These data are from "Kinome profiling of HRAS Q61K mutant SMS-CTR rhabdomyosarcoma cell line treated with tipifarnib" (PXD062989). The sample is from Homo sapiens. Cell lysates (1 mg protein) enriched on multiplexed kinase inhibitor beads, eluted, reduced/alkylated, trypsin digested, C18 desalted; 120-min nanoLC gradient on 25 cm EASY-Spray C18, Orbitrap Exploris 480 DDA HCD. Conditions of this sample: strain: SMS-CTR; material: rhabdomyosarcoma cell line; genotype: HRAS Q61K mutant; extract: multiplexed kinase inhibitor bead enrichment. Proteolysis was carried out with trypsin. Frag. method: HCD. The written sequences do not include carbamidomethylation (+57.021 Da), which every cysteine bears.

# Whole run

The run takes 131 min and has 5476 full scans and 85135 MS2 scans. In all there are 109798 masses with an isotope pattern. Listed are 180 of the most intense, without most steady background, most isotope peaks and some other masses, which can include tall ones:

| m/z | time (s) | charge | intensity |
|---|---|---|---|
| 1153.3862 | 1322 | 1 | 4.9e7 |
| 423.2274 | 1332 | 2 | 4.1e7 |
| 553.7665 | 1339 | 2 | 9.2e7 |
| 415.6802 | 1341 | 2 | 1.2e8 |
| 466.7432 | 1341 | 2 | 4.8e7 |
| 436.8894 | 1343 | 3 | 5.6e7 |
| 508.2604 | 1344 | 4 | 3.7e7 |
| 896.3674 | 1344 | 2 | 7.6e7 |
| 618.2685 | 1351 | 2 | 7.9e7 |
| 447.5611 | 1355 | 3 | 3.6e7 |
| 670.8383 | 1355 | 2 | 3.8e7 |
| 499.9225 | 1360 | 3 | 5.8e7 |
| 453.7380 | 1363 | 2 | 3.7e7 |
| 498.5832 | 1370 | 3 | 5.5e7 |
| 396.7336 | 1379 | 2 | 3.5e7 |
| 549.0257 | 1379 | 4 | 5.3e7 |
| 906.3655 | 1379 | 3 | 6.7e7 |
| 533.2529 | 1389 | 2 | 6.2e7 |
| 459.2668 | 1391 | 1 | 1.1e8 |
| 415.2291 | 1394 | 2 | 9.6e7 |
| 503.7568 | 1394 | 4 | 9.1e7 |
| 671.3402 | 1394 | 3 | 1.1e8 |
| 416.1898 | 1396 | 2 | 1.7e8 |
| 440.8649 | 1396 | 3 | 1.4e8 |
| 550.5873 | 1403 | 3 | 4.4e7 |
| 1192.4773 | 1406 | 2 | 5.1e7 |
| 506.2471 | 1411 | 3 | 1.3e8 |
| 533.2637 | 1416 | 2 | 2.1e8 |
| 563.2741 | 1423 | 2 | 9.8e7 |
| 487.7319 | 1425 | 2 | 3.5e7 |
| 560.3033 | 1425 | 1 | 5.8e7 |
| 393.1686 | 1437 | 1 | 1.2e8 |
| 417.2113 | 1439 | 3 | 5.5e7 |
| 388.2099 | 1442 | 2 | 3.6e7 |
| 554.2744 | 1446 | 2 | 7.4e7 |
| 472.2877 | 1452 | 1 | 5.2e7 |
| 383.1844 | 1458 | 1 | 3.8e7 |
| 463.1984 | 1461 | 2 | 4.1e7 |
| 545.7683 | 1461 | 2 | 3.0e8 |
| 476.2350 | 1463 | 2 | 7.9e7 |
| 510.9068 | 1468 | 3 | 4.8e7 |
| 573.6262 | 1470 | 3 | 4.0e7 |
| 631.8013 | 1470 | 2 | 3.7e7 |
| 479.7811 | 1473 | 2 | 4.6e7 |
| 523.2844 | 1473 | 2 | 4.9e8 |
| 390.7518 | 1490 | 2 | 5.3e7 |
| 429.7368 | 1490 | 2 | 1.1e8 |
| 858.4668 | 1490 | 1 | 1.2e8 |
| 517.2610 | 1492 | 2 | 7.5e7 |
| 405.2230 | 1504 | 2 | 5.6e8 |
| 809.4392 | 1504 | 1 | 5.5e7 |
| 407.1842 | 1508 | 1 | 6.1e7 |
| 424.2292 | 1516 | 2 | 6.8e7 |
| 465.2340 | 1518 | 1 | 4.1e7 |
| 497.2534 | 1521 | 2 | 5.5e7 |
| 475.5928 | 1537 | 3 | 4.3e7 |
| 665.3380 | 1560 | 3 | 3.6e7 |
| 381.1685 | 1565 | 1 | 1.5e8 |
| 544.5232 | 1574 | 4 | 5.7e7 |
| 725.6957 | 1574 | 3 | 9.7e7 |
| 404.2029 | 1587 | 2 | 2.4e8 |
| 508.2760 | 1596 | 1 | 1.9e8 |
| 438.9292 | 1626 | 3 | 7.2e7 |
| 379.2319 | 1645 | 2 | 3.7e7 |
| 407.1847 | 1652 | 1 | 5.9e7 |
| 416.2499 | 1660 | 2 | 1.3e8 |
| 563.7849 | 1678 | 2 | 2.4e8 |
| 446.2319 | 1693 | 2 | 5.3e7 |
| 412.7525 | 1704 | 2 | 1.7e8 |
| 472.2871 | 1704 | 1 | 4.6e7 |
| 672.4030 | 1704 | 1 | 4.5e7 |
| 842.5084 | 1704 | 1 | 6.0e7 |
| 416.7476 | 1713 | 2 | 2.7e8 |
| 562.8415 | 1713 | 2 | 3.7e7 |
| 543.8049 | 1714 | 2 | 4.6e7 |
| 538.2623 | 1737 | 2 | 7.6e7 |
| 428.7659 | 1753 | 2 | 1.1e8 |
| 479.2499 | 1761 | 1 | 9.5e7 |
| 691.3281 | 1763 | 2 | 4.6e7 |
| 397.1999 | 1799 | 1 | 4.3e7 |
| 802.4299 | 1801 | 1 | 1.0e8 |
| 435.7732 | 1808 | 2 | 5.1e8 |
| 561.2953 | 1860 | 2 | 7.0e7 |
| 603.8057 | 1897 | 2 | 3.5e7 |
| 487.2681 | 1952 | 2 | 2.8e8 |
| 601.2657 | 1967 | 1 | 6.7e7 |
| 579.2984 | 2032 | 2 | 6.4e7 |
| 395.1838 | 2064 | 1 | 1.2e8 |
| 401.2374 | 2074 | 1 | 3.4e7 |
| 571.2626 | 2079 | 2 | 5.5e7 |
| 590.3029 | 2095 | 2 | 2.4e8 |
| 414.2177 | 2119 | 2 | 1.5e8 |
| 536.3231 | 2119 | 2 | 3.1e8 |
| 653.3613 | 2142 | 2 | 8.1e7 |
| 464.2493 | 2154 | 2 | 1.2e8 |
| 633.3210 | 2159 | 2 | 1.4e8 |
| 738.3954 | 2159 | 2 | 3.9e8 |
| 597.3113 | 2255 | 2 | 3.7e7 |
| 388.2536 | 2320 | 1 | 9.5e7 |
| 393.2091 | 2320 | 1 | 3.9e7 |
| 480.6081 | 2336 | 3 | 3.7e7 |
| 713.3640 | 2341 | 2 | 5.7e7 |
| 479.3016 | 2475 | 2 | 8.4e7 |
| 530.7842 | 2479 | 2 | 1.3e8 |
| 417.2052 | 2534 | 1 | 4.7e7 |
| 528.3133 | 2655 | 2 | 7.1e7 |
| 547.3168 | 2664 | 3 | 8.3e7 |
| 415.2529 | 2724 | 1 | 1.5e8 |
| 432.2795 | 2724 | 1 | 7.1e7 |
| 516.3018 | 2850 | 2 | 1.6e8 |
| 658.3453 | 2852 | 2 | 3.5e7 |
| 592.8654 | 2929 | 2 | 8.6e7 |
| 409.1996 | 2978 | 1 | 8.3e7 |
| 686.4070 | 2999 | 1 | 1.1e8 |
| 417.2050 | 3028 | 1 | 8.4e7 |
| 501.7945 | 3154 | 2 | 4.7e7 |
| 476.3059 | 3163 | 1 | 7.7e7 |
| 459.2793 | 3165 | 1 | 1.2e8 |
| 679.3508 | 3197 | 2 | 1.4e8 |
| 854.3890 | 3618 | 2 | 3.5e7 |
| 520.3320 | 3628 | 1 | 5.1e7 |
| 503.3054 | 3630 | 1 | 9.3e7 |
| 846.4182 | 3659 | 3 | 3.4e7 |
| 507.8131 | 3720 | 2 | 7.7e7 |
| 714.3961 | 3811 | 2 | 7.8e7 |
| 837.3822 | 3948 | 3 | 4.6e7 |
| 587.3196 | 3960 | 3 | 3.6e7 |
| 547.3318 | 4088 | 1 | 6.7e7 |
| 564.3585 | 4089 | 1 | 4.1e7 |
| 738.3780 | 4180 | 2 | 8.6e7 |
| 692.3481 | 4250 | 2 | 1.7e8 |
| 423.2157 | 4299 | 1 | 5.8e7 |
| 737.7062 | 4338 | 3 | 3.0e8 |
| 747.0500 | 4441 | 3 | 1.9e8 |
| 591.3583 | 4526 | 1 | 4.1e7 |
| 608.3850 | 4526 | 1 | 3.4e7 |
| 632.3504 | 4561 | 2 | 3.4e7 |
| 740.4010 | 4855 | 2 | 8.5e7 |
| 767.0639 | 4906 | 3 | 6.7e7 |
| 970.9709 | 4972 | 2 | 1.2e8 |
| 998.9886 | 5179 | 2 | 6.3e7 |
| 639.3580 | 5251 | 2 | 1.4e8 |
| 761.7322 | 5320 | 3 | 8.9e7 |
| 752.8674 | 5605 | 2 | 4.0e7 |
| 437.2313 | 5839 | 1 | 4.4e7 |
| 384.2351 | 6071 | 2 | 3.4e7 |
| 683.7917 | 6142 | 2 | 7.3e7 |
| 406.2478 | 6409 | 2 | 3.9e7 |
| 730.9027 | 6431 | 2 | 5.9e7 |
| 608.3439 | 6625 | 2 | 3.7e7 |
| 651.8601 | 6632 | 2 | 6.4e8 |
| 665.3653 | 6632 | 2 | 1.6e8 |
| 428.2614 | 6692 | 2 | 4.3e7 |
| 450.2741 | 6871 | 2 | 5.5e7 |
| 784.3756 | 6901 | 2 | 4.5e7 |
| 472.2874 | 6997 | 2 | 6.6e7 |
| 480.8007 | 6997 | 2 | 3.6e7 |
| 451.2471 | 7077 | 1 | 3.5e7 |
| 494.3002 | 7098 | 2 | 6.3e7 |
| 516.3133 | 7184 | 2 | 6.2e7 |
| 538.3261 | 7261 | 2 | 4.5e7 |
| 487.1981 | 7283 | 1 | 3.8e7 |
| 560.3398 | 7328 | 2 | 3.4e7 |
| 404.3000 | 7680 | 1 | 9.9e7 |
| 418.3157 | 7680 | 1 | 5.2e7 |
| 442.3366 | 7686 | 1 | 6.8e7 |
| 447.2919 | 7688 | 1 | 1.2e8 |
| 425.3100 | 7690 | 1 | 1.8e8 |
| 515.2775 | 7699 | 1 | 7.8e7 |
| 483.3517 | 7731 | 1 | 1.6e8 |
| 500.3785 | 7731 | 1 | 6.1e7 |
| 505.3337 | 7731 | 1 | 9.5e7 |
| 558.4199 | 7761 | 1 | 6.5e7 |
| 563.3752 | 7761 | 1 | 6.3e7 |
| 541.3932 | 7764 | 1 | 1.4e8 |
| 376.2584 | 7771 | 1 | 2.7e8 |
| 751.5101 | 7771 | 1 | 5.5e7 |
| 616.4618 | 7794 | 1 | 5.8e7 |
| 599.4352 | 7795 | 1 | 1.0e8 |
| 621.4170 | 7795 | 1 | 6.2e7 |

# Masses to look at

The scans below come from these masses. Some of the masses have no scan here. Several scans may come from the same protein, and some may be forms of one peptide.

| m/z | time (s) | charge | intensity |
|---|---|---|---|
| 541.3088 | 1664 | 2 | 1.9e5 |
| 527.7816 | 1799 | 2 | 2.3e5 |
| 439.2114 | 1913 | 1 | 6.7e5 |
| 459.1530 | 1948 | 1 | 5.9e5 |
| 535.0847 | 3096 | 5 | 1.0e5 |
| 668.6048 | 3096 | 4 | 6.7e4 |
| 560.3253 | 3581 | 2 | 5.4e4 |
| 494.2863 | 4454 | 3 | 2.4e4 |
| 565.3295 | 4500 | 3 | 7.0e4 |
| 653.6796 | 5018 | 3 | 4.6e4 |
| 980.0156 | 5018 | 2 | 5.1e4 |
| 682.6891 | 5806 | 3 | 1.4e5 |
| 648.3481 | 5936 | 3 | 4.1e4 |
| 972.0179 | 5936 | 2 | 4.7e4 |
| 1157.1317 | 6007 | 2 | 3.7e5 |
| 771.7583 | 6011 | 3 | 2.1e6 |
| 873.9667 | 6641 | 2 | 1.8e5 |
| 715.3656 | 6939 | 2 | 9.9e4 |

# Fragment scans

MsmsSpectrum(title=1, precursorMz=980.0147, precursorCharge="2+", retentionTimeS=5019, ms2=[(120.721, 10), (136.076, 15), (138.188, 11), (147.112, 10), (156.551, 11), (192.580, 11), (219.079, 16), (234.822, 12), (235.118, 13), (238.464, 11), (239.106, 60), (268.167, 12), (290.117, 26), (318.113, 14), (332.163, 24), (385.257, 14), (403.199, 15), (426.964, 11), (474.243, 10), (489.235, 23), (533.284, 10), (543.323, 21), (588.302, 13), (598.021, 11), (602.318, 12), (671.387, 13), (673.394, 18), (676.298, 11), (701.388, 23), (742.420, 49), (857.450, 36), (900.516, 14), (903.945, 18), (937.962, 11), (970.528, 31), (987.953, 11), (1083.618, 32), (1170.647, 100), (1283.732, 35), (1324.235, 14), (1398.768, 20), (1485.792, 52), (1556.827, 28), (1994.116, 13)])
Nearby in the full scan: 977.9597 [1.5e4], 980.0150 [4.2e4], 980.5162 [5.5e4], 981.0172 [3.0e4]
Likeliest peptide: LAM[Oxidation]AASDISLLDAQSAPLR
Match probability: 0.99
Annotated peaks:
  219.079 int(AM[Oxidation])
  268.167 b3-CH4SO
  290.117 int(AM[Oxidation]A)
  332.163 b3
  385.257 y3
  403.199 b4
  474.243 b5
  543.323 y5
  671.387 y6
  676.298 b7
  742.420 y7
  857.450 y8
  970.528 y9
  1083.618 y10
  1170.647 y11
  1283.732 y12
  1398.768 y13
  1485.792 y14
  1556.827 y15

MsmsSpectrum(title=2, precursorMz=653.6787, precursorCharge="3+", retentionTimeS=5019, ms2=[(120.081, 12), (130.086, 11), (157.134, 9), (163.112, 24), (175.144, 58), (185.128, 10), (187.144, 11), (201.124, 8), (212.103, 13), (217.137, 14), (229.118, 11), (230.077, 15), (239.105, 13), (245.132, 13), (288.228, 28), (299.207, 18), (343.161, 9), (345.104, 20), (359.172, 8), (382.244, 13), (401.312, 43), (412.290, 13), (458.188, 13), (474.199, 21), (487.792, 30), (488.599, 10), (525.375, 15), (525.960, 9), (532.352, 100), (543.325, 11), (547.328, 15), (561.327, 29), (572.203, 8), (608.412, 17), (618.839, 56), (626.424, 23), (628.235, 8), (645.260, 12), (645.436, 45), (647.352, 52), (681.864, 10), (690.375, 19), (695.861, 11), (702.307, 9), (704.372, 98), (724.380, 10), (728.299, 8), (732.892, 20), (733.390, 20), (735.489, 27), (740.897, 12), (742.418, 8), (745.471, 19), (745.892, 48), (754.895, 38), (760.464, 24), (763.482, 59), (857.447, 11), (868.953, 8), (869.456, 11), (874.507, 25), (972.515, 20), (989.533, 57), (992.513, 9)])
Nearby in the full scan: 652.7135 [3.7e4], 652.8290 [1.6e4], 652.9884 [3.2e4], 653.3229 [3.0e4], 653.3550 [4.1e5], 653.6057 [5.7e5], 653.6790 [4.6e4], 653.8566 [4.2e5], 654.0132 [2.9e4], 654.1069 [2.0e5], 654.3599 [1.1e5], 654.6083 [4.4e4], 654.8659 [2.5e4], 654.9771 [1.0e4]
Likeliest peptide: LAM[Oxidation]AASDISLLDAQSAPLR
Match probability: 0.45
Annotated peaks:
  157.134 a2
  185.128 b2
  543.325 y5
  742.418 y7
  857.447 y8

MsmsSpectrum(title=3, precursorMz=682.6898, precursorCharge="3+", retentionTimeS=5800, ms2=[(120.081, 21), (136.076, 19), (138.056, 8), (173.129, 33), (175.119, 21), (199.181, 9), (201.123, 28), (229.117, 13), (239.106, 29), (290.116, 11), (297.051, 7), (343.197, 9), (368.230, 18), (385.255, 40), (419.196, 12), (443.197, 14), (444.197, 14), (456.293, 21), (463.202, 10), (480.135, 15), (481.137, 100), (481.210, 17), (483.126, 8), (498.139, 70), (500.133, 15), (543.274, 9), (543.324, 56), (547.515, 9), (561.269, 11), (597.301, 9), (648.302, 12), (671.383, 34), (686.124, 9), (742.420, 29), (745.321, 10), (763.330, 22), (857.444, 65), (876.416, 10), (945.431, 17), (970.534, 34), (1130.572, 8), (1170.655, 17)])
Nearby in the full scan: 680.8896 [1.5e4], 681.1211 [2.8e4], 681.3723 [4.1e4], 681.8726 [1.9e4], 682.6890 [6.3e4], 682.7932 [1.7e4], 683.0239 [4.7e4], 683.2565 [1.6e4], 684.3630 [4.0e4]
Against scan 1, this peptide measures about 87.03 Da heavier. The peaks in common include that scan's y3, y5, y6, y7, y8, y9 and y11. Shifted by that mass: that scan's b3 to 419.196 (b4 here), b5 to 561.269 (b6 here), b7 to 763.330 (b8 here).
Likeliest peptide: SLAM[Oxidation]AASDISLLDAQSAPLR
Match probability: 0.99
Annotated peaks:
  173.129 a2
  175.119 y1
  201.123 b2
  229.117 int(DI)
  290.116 int(AM[Oxidation]A)
  368.230 y3-NH3
  385.255 y3
  419.196 b4
  456.293 y4
  543.324 y5
  561.269 b6
  648.302 b7
  671.383 y6
  742.420 y7
  745.321 b8-H2O
  763.330 b8
  857.444 y8
  876.416 b9
  945.431 b10-H2O
  970.534 y9
  1170.655 y11

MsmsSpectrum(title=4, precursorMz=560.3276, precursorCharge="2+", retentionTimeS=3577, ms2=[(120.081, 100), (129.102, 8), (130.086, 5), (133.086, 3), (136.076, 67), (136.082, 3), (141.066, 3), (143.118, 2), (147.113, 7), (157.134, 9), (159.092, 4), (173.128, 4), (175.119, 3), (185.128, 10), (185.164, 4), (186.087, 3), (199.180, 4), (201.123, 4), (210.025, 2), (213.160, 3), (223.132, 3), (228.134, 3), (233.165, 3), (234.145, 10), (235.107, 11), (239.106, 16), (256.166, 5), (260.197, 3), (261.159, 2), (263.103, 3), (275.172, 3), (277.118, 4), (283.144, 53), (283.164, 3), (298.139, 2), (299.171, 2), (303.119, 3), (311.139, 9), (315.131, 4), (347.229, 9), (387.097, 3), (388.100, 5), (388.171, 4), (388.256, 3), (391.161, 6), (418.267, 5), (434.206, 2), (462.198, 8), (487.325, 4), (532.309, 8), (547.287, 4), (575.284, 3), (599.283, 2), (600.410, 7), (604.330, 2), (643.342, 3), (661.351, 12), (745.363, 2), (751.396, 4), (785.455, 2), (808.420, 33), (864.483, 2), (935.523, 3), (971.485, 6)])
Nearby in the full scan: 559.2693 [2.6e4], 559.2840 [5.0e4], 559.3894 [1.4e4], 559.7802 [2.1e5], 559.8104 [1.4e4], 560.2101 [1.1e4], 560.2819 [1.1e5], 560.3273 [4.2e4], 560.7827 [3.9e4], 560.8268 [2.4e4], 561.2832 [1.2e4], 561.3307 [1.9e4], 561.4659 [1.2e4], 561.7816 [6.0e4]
Likeliest peptide: LAAIFESIQK
Match probability: 0.80
Annotated peaks:
  120.081 imm(F)
  129.102 y1-H2O
  130.086 y1-NH3
  147.113 y1
  157.134 a2
  185.128 b2
  256.166 b3
  275.172 y2
  388.256 y3
  604.330 y5
  751.396 y6
  864.483 y7
  935.523 y8

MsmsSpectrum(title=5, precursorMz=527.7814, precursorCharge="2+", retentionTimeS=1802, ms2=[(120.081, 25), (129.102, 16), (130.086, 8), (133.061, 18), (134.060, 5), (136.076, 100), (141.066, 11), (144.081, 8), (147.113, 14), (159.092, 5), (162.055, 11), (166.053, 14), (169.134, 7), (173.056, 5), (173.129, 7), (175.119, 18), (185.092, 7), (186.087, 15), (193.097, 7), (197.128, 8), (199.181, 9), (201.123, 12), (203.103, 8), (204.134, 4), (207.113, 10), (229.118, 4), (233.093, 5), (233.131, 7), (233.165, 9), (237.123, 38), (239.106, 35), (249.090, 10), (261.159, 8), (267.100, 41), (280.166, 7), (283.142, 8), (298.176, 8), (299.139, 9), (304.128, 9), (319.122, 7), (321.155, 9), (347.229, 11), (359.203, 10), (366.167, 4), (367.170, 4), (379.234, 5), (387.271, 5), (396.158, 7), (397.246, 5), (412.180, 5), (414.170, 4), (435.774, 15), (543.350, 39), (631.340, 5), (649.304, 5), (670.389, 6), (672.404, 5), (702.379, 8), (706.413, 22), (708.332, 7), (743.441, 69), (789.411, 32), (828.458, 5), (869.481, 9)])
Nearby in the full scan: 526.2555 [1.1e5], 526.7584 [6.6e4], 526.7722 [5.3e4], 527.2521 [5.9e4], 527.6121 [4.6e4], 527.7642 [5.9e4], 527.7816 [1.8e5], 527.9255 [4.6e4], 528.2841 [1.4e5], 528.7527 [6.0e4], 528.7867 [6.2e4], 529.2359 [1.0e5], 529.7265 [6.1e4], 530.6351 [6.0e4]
Likeliest peptide: GGAYYPVTVK
Match probability: 0.99
Annotated peaks:
  129.102 y1-H2O
  130.086 y1-NH3
  136.076 imm(Y)
  147.113 y1
  186.087 b3
  280.166 int(PVT-H2O)
  298.176 int(PVT)
  347.229 y3
  397.246 int(PVTV)
  543.350 y5
  706.413 y6
  708.332 b7
  869.481 y7

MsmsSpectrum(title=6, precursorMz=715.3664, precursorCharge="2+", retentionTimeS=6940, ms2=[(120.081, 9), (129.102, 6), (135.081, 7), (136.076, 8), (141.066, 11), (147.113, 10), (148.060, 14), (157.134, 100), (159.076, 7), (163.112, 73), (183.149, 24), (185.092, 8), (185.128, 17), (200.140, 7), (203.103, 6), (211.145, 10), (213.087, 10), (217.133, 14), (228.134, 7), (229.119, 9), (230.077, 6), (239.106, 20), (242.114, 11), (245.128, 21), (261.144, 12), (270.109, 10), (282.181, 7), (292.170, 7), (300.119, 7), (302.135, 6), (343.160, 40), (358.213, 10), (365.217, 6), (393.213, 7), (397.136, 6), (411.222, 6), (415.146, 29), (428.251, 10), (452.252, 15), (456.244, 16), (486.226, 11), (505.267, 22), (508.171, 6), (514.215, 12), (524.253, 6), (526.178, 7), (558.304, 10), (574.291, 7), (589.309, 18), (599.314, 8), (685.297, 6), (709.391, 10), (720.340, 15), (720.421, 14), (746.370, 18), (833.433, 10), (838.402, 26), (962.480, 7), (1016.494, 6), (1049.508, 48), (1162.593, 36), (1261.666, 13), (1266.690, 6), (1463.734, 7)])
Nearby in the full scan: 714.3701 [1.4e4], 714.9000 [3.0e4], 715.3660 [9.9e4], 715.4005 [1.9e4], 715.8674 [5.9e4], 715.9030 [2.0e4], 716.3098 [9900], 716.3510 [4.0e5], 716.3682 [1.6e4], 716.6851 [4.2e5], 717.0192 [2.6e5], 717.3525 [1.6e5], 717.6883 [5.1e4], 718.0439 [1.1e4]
Likeliest peptide: IDNLIDPGSPFLE
Match probability: 0.99
Annotated peaks:
  120.081 imm(F)
  148.060 y1
  229.119 b2
  261.144 y2
  343.160 b3
  428.251 a4
  456.244 b4
  505.267 y4
  574.291 y5-H2O
  746.370 y7

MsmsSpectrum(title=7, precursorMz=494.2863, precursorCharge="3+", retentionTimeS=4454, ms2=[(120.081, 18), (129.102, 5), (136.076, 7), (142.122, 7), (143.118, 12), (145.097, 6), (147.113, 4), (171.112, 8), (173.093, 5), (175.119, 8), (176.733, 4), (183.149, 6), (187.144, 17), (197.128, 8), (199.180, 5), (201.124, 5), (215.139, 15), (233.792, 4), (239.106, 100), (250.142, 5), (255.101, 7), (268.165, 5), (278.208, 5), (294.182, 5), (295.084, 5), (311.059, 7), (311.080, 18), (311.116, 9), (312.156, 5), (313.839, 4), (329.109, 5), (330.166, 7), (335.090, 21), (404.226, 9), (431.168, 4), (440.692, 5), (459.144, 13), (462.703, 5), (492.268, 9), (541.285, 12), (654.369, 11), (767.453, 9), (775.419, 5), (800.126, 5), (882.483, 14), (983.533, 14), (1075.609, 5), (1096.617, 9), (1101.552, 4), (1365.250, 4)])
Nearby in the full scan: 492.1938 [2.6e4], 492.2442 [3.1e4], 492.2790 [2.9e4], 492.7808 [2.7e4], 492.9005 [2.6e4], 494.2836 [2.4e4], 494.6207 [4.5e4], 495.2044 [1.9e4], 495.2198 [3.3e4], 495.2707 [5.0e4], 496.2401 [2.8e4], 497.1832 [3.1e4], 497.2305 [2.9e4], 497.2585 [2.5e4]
Likeliest peptide: LTAVLTDLLHTQR
Match probability: 0.99
Annotated peaks:
  175.119 y1
  187.144 a2
  197.128 b2-H2O
  215.139 b2
  268.165 b3-H2O
  312.156 int(LTD-H2O)
  330.166 int(LTD)
  404.226 y3
  492.268 y8++
  541.285 y4
  654.369 y5
  767.453 y6
  882.483 y7
  983.533 y8
  1096.617 y9

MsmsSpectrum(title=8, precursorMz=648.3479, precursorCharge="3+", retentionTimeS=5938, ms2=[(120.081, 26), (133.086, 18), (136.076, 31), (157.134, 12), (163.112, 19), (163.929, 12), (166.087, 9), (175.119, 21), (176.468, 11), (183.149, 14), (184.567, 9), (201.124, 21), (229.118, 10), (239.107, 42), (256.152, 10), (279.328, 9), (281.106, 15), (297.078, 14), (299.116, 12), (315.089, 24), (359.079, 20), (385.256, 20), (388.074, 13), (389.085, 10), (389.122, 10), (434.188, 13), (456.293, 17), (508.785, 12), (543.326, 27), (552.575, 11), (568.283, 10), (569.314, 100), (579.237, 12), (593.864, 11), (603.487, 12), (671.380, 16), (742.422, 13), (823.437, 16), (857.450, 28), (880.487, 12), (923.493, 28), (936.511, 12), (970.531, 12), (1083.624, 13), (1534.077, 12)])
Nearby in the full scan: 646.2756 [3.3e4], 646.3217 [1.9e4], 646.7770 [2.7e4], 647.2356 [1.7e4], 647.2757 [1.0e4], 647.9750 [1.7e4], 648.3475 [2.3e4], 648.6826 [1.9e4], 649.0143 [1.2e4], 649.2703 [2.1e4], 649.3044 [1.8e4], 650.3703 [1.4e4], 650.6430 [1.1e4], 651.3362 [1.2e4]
Compared with scan 1, the neutral mass is about 15.99 Da lighter. Recurring here: that scan's y3, y5, y6, y7, y8, y9 and y10.
Likeliest peptide: LAMAASDISLLDAQSAPLR
Match probability: 0.99
Annotated peaks:
  157.134 a2
  175.119 y1
  385.256 y3
  456.293 y4
  543.326 y5
  671.380 y6
  742.422 y7
  857.450 y8
  970.531 y9
  1083.624 y10

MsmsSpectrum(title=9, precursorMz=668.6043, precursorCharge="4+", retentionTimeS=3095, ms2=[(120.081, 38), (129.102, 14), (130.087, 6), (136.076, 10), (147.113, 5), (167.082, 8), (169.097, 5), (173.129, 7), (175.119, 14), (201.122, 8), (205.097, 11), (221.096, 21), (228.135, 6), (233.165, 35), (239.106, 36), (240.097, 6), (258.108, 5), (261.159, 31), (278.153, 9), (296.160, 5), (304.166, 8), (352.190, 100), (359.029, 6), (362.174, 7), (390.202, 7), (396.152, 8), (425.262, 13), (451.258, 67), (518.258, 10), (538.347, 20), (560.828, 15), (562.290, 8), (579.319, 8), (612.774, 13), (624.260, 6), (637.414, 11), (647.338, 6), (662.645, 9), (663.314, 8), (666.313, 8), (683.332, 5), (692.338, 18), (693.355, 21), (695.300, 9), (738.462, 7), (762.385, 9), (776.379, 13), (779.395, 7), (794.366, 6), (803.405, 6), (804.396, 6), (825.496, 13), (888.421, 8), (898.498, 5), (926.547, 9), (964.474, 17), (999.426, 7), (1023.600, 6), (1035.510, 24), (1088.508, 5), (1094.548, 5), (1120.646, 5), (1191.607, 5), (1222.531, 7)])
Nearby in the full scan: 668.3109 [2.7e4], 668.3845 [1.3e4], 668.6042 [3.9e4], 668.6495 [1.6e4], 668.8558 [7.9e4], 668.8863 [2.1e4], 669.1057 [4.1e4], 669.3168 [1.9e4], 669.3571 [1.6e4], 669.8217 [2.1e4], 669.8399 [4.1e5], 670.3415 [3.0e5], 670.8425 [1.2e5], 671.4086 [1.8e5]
Likeliest peptide: EEHEVAVLGAPHNPAPPTSTVIHIR
Match probability: 0.99
Annotated peaks:
  175.119 y1
  296.160 int(PPT)
  396.152 b3
  425.262 y3
  518.258 b10++
  538.347 y4
  560.828 y10++
  624.260 b5
  637.414 y5
  683.332 b13-H2O++
  692.338 b13++
  695.300 b6
  738.462 y6
  776.379 b15++
  794.366 b7
  825.496 y7
  926.547 y8
  964.474 b9
  1023.600 y9
  1035.510 b10
  1120.646 y10

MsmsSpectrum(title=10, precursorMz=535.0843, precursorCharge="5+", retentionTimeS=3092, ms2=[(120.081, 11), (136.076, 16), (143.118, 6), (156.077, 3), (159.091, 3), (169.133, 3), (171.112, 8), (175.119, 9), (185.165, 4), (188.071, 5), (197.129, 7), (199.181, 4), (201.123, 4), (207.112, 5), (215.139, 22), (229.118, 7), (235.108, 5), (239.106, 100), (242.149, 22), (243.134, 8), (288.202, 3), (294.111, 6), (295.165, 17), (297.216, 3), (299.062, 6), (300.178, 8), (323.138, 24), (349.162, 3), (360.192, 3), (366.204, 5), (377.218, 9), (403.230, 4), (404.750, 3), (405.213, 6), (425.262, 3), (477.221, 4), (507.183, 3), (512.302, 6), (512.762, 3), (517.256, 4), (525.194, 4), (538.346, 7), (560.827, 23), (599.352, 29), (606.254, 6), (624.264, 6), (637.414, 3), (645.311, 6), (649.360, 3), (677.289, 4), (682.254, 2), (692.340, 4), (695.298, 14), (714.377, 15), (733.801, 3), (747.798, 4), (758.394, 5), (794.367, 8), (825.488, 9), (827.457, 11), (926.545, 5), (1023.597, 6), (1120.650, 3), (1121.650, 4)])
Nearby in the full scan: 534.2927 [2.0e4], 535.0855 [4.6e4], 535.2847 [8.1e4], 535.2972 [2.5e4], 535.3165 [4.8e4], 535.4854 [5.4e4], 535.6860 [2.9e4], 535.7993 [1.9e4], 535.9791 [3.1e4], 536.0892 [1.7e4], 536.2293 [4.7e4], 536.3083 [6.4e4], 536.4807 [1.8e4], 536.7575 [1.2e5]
The same neutral mass as scan 9, in a different charge state and at about the same time. Recurring here: scan 9's y3, y4, y5, y7, y8, y9, y10 and y10++.
Likeliest peptide: EEHEVAVLGAPHNPAPPTSTVIHIR
Match probability: 0.99
Annotated peaks:
  175.119 y1
  242.149 int(LGA)
  288.202 y2
  349.162 int(PHN)
  425.262 y3
  507.183 b4-H2O
  512.302 y9++
  525.194 b4
  538.346 y4
  560.827 y10++
  606.254 b5-H2O
  624.264 b5
  637.414 y5
  645.311 b19+++
  677.289 b6-H2O
  692.340 b13++
  695.298 b6
  794.367 b7
  825.488 y7
  926.545 y8
  1023.597 y9
  1120.650 y10
  1121.650 y10 13C

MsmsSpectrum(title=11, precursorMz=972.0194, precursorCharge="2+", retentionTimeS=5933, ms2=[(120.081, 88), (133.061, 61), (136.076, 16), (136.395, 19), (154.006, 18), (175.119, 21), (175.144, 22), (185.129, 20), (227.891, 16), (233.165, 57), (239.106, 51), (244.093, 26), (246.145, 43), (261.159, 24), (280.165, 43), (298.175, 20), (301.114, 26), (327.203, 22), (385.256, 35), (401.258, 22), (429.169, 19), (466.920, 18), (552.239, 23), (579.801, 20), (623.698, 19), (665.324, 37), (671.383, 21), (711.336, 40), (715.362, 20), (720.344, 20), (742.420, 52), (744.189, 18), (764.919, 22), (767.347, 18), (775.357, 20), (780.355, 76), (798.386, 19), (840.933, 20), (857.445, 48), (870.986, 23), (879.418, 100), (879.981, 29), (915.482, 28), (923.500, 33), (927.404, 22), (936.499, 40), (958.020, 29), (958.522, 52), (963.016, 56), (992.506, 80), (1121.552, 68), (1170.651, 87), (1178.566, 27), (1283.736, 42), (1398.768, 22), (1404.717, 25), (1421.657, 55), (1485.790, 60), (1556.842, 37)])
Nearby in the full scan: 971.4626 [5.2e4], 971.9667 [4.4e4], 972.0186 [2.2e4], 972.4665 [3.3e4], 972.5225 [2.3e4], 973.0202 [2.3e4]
Same neutral mass as scan 8, at another charge and at about the same time. Shared peaks include that scan's y1, y3, y6, y7 and y8.
Likeliest peptide: LAMAASDISLLDAQSAPLR
Match probability: 0.99
Annotated peaks:
  175.119 y1
  185.129 b2
  385.256 y3
  671.383 y6
  742.420 y7
  857.445 y8
  915.482 y18++
  963.016 precursor-H2O++
  1170.651 y11
  1283.736 y12
  1398.768 y13
  1485.790 y14
  1556.842 y15

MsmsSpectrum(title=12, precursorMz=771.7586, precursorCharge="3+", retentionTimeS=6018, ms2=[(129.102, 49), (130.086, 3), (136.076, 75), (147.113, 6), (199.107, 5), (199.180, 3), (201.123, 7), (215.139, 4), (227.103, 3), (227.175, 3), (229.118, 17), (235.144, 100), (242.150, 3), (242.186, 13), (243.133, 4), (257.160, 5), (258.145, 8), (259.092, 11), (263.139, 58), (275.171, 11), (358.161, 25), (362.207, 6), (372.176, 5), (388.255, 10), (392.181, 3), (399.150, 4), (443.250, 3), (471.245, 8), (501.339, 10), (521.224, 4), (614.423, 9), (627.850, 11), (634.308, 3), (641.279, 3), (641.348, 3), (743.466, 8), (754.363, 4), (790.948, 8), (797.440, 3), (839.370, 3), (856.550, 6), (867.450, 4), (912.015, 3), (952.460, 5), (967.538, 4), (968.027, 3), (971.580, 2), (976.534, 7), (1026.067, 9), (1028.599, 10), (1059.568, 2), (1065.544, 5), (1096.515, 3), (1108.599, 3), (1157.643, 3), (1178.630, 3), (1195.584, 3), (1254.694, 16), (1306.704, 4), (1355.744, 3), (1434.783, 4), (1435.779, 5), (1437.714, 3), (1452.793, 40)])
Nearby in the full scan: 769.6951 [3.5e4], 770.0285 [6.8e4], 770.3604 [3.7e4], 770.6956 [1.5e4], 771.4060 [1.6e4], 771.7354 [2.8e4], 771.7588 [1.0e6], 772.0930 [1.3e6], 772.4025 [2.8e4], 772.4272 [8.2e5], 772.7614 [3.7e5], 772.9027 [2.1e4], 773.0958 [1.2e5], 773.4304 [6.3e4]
Likeliest peptide: VYVEELKPTPEGDLEILLQK
Match probability: 0.99
Annotated peaks:
  129.102 y1-H2O
  130.086 y1-NH3
  136.076 imm(Y)
  147.113 y1
  199.107 int(PT)
  199.180 int(IL-CO)
  201.123 int(VE-CO)
  215.139 int(EL-CO)
  227.103 int(PE)
  227.175 int(IL)
  229.118 int(VE)
  235.144 a2
  242.150 int(LQ)
  242.186 int(LK)
  243.133 int(EL)
  257.160 y2-H2O
  258.145 y2-NH3
  259.092 int(EE)
  263.139 b2
  275.171 y2
  358.161 int(VEE)
  362.207 b3
  372.176 int(EEL)
  388.255 y3
  392.181 int(YVE)
  399.150 int(PEGD)
  471.245 int(VEEL)
  501.339 y4
  521.224 int(YVEE)
  614.423 y5
  627.850 y11++
  641.279 int(PEGDLE)
  743.466 y6
  790.948 y14++
  856.550 y7
  912.015 y16++
  968.027 y17-NH3++
  971.580 y8
  976.534 y17++
  1026.067 y18++
  1028.599 y9
  1059.568 b9
  1157.643 y10
  1254.694 y11
  1355.744 y12
  1434.783 y13-H2O
  1435.779 y13-NH3
  1452.793 y13

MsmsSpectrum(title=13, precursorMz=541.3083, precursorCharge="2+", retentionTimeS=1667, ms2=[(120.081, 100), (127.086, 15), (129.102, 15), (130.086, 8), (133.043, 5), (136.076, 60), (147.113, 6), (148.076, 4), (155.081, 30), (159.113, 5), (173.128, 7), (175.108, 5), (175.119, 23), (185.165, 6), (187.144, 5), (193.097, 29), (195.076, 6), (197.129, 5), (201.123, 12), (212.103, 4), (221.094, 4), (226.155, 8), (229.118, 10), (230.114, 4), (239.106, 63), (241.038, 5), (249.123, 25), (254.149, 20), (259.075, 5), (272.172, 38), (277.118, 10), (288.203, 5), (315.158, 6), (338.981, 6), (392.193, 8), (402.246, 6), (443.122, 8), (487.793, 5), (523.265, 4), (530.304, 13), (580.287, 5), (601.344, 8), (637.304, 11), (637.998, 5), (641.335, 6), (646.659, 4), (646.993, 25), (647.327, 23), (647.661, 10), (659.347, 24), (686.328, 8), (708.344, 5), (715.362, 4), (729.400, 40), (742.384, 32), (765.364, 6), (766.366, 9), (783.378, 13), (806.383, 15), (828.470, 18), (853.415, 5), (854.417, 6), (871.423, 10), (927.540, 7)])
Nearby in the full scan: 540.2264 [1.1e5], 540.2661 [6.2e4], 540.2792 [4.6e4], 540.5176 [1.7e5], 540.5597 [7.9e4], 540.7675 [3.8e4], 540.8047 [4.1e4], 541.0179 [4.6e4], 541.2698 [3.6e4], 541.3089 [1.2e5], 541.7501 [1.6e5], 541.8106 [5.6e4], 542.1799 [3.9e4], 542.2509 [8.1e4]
Likeliest peptide: GPVVGAGLGAGAR
Match probability: 0.90
Annotated peaks:
  127.086 a2
  155.081 b2
  175.119 y1
  226.155 a3
  254.149 b3
  601.344 y7
  729.400 y9
  828.470 y10
  927.540 y11

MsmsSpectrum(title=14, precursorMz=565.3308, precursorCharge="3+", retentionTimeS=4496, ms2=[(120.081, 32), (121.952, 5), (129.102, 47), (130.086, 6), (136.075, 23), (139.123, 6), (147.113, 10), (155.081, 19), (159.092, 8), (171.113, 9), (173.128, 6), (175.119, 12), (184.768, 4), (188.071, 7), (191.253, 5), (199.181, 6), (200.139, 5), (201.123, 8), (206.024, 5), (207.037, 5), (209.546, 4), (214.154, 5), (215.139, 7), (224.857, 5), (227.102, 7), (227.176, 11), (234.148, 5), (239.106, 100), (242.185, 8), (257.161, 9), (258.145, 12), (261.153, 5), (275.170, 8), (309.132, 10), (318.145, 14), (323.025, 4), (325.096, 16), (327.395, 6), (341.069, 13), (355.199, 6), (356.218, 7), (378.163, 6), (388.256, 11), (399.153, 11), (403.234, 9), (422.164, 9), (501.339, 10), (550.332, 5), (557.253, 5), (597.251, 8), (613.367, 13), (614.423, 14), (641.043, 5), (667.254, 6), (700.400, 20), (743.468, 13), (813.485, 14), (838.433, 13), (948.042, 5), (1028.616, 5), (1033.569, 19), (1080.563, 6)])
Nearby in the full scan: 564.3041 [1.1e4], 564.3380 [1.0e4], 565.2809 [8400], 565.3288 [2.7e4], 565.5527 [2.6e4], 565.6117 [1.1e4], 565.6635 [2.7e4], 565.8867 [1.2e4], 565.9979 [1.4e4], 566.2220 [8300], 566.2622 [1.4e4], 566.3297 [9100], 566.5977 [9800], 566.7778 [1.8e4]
Against scan 12, the neutral mass is about 619.28 Da lighter. The peaks in common include that scan's y1, y2, y3, y4, y5 and y6.
Likeliest peptide: LKPTPEGDLEILLQK
Match probability: 0.99
Annotated peaks:
  129.102 y1-H2O
  130.086 y1-NH3
  147.113 y1
  242.185 b2
  257.161 y2-H2O
  258.145 y2-NH3
  275.170 y2
  388.256 y3
  501.339 y4
  614.423 y5
  743.468 y6
  838.433 b8
  1080.563 b10

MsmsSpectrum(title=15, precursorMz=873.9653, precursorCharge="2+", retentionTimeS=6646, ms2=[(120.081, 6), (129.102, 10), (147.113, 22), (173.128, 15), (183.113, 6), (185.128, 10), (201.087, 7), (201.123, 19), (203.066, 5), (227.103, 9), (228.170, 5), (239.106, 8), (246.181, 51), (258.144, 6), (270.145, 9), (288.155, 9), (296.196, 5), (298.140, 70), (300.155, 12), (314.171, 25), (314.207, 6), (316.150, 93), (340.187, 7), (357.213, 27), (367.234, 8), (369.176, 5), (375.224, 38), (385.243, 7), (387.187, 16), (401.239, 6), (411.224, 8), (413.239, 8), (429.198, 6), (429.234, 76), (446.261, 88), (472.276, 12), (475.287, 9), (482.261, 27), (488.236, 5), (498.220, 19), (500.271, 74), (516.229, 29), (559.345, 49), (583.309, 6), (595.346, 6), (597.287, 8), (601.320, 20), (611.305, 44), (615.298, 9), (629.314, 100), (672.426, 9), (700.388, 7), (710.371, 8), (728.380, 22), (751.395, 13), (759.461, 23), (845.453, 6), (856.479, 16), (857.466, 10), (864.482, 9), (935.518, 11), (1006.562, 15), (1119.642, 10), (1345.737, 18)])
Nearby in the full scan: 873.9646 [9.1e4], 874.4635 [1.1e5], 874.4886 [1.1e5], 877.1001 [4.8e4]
Likeliest peptide: ISSNPELAAIFESIQK
Match probability: 0.90
Annotated peaks:
  120.081 imm(F)
  129.102 y1-H2O
  147.113 y1
  173.128 a2
  183.113 b2-H2O
  201.123 b2
  258.144 y2-NH3
  270.145 b3-H2O
  288.155 b3
  475.287 y4
  751.395 y6
  864.482 y7
  935.518 y8
  1006.562 y9
  1119.642 y10
  1345.737 y12

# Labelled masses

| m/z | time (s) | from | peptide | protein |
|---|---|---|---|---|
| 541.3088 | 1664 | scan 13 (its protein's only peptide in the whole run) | GPVVGAGLGAGAR | FITM1 (rests on one peptide) |
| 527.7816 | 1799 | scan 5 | GGAYYPVTVK | MCCC2 |
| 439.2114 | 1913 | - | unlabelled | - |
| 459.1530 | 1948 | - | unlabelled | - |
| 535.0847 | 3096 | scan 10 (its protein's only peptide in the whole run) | EEHEVAVLGAPHNPAPPTSTVIHIR | IFITM3 (rests on one peptide) |
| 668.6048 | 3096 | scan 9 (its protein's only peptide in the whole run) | EEHEVAVLGAPHNPAPPTSTVIHIR | IFITM3 (rests on one peptide) |
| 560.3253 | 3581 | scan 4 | LAAIFESIQK (uncertain) | CAND1 (or a close relative), if the peptide is right |
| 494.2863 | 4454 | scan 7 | LTAVLTDLLHTQR | URB1 |
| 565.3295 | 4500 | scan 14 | LKPTPEGDLEILLQK | LGB of Bos taurus, a contaminant |
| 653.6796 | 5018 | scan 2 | LAM[Oxidation]AASDISLLDAQSAPLR (only a guess) | LGB of Bos taurus, a contaminant, if the peptide is right |
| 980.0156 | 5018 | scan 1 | LAM[Oxidation]AASDISLLDAQSAPLR | LGB of Bos taurus, a contaminant |
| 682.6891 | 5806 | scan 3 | SLAM[Oxidation]AASDISLLDAQSAPLR | LGB of Bos taurus, a contaminant |
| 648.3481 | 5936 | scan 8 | LAMAASDISLLDAQSAPLR | LGB of Bos taurus, a contaminant |
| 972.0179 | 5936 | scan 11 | LAMAASDISLLDAQSAPLR | LGB of Bos taurus, a contaminant |
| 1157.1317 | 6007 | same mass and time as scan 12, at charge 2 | VYVEELKPTPEGDLEILLQK | LGB of Bos taurus, a contaminant |
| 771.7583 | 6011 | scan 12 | VYVEELKPTPEGDLEILLQK | LGB of Bos taurus, a contaminant |
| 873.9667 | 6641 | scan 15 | ISSNPELAAIFESIQK | CAND1 |
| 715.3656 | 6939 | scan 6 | IDNLIDPGSPFLE | MCCC2 |

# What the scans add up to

- Scans 1, 3, 8, 11, 12 and 14: 4 peptides of Beta-lactoglobulin (LGB, P02754, Bos taurus), a common contaminant. These scans cover residues 37-76 of its 178 residues. Scan 2 may belong here too.
- Scans 5 and 6: 2 peptides of Methylcrotonoyl-CoA carboxylase beta chain, mitochondrial (MCCC2, Q9HCC0). These scans cover residues 87-99 and 142-151 of its 563 residues.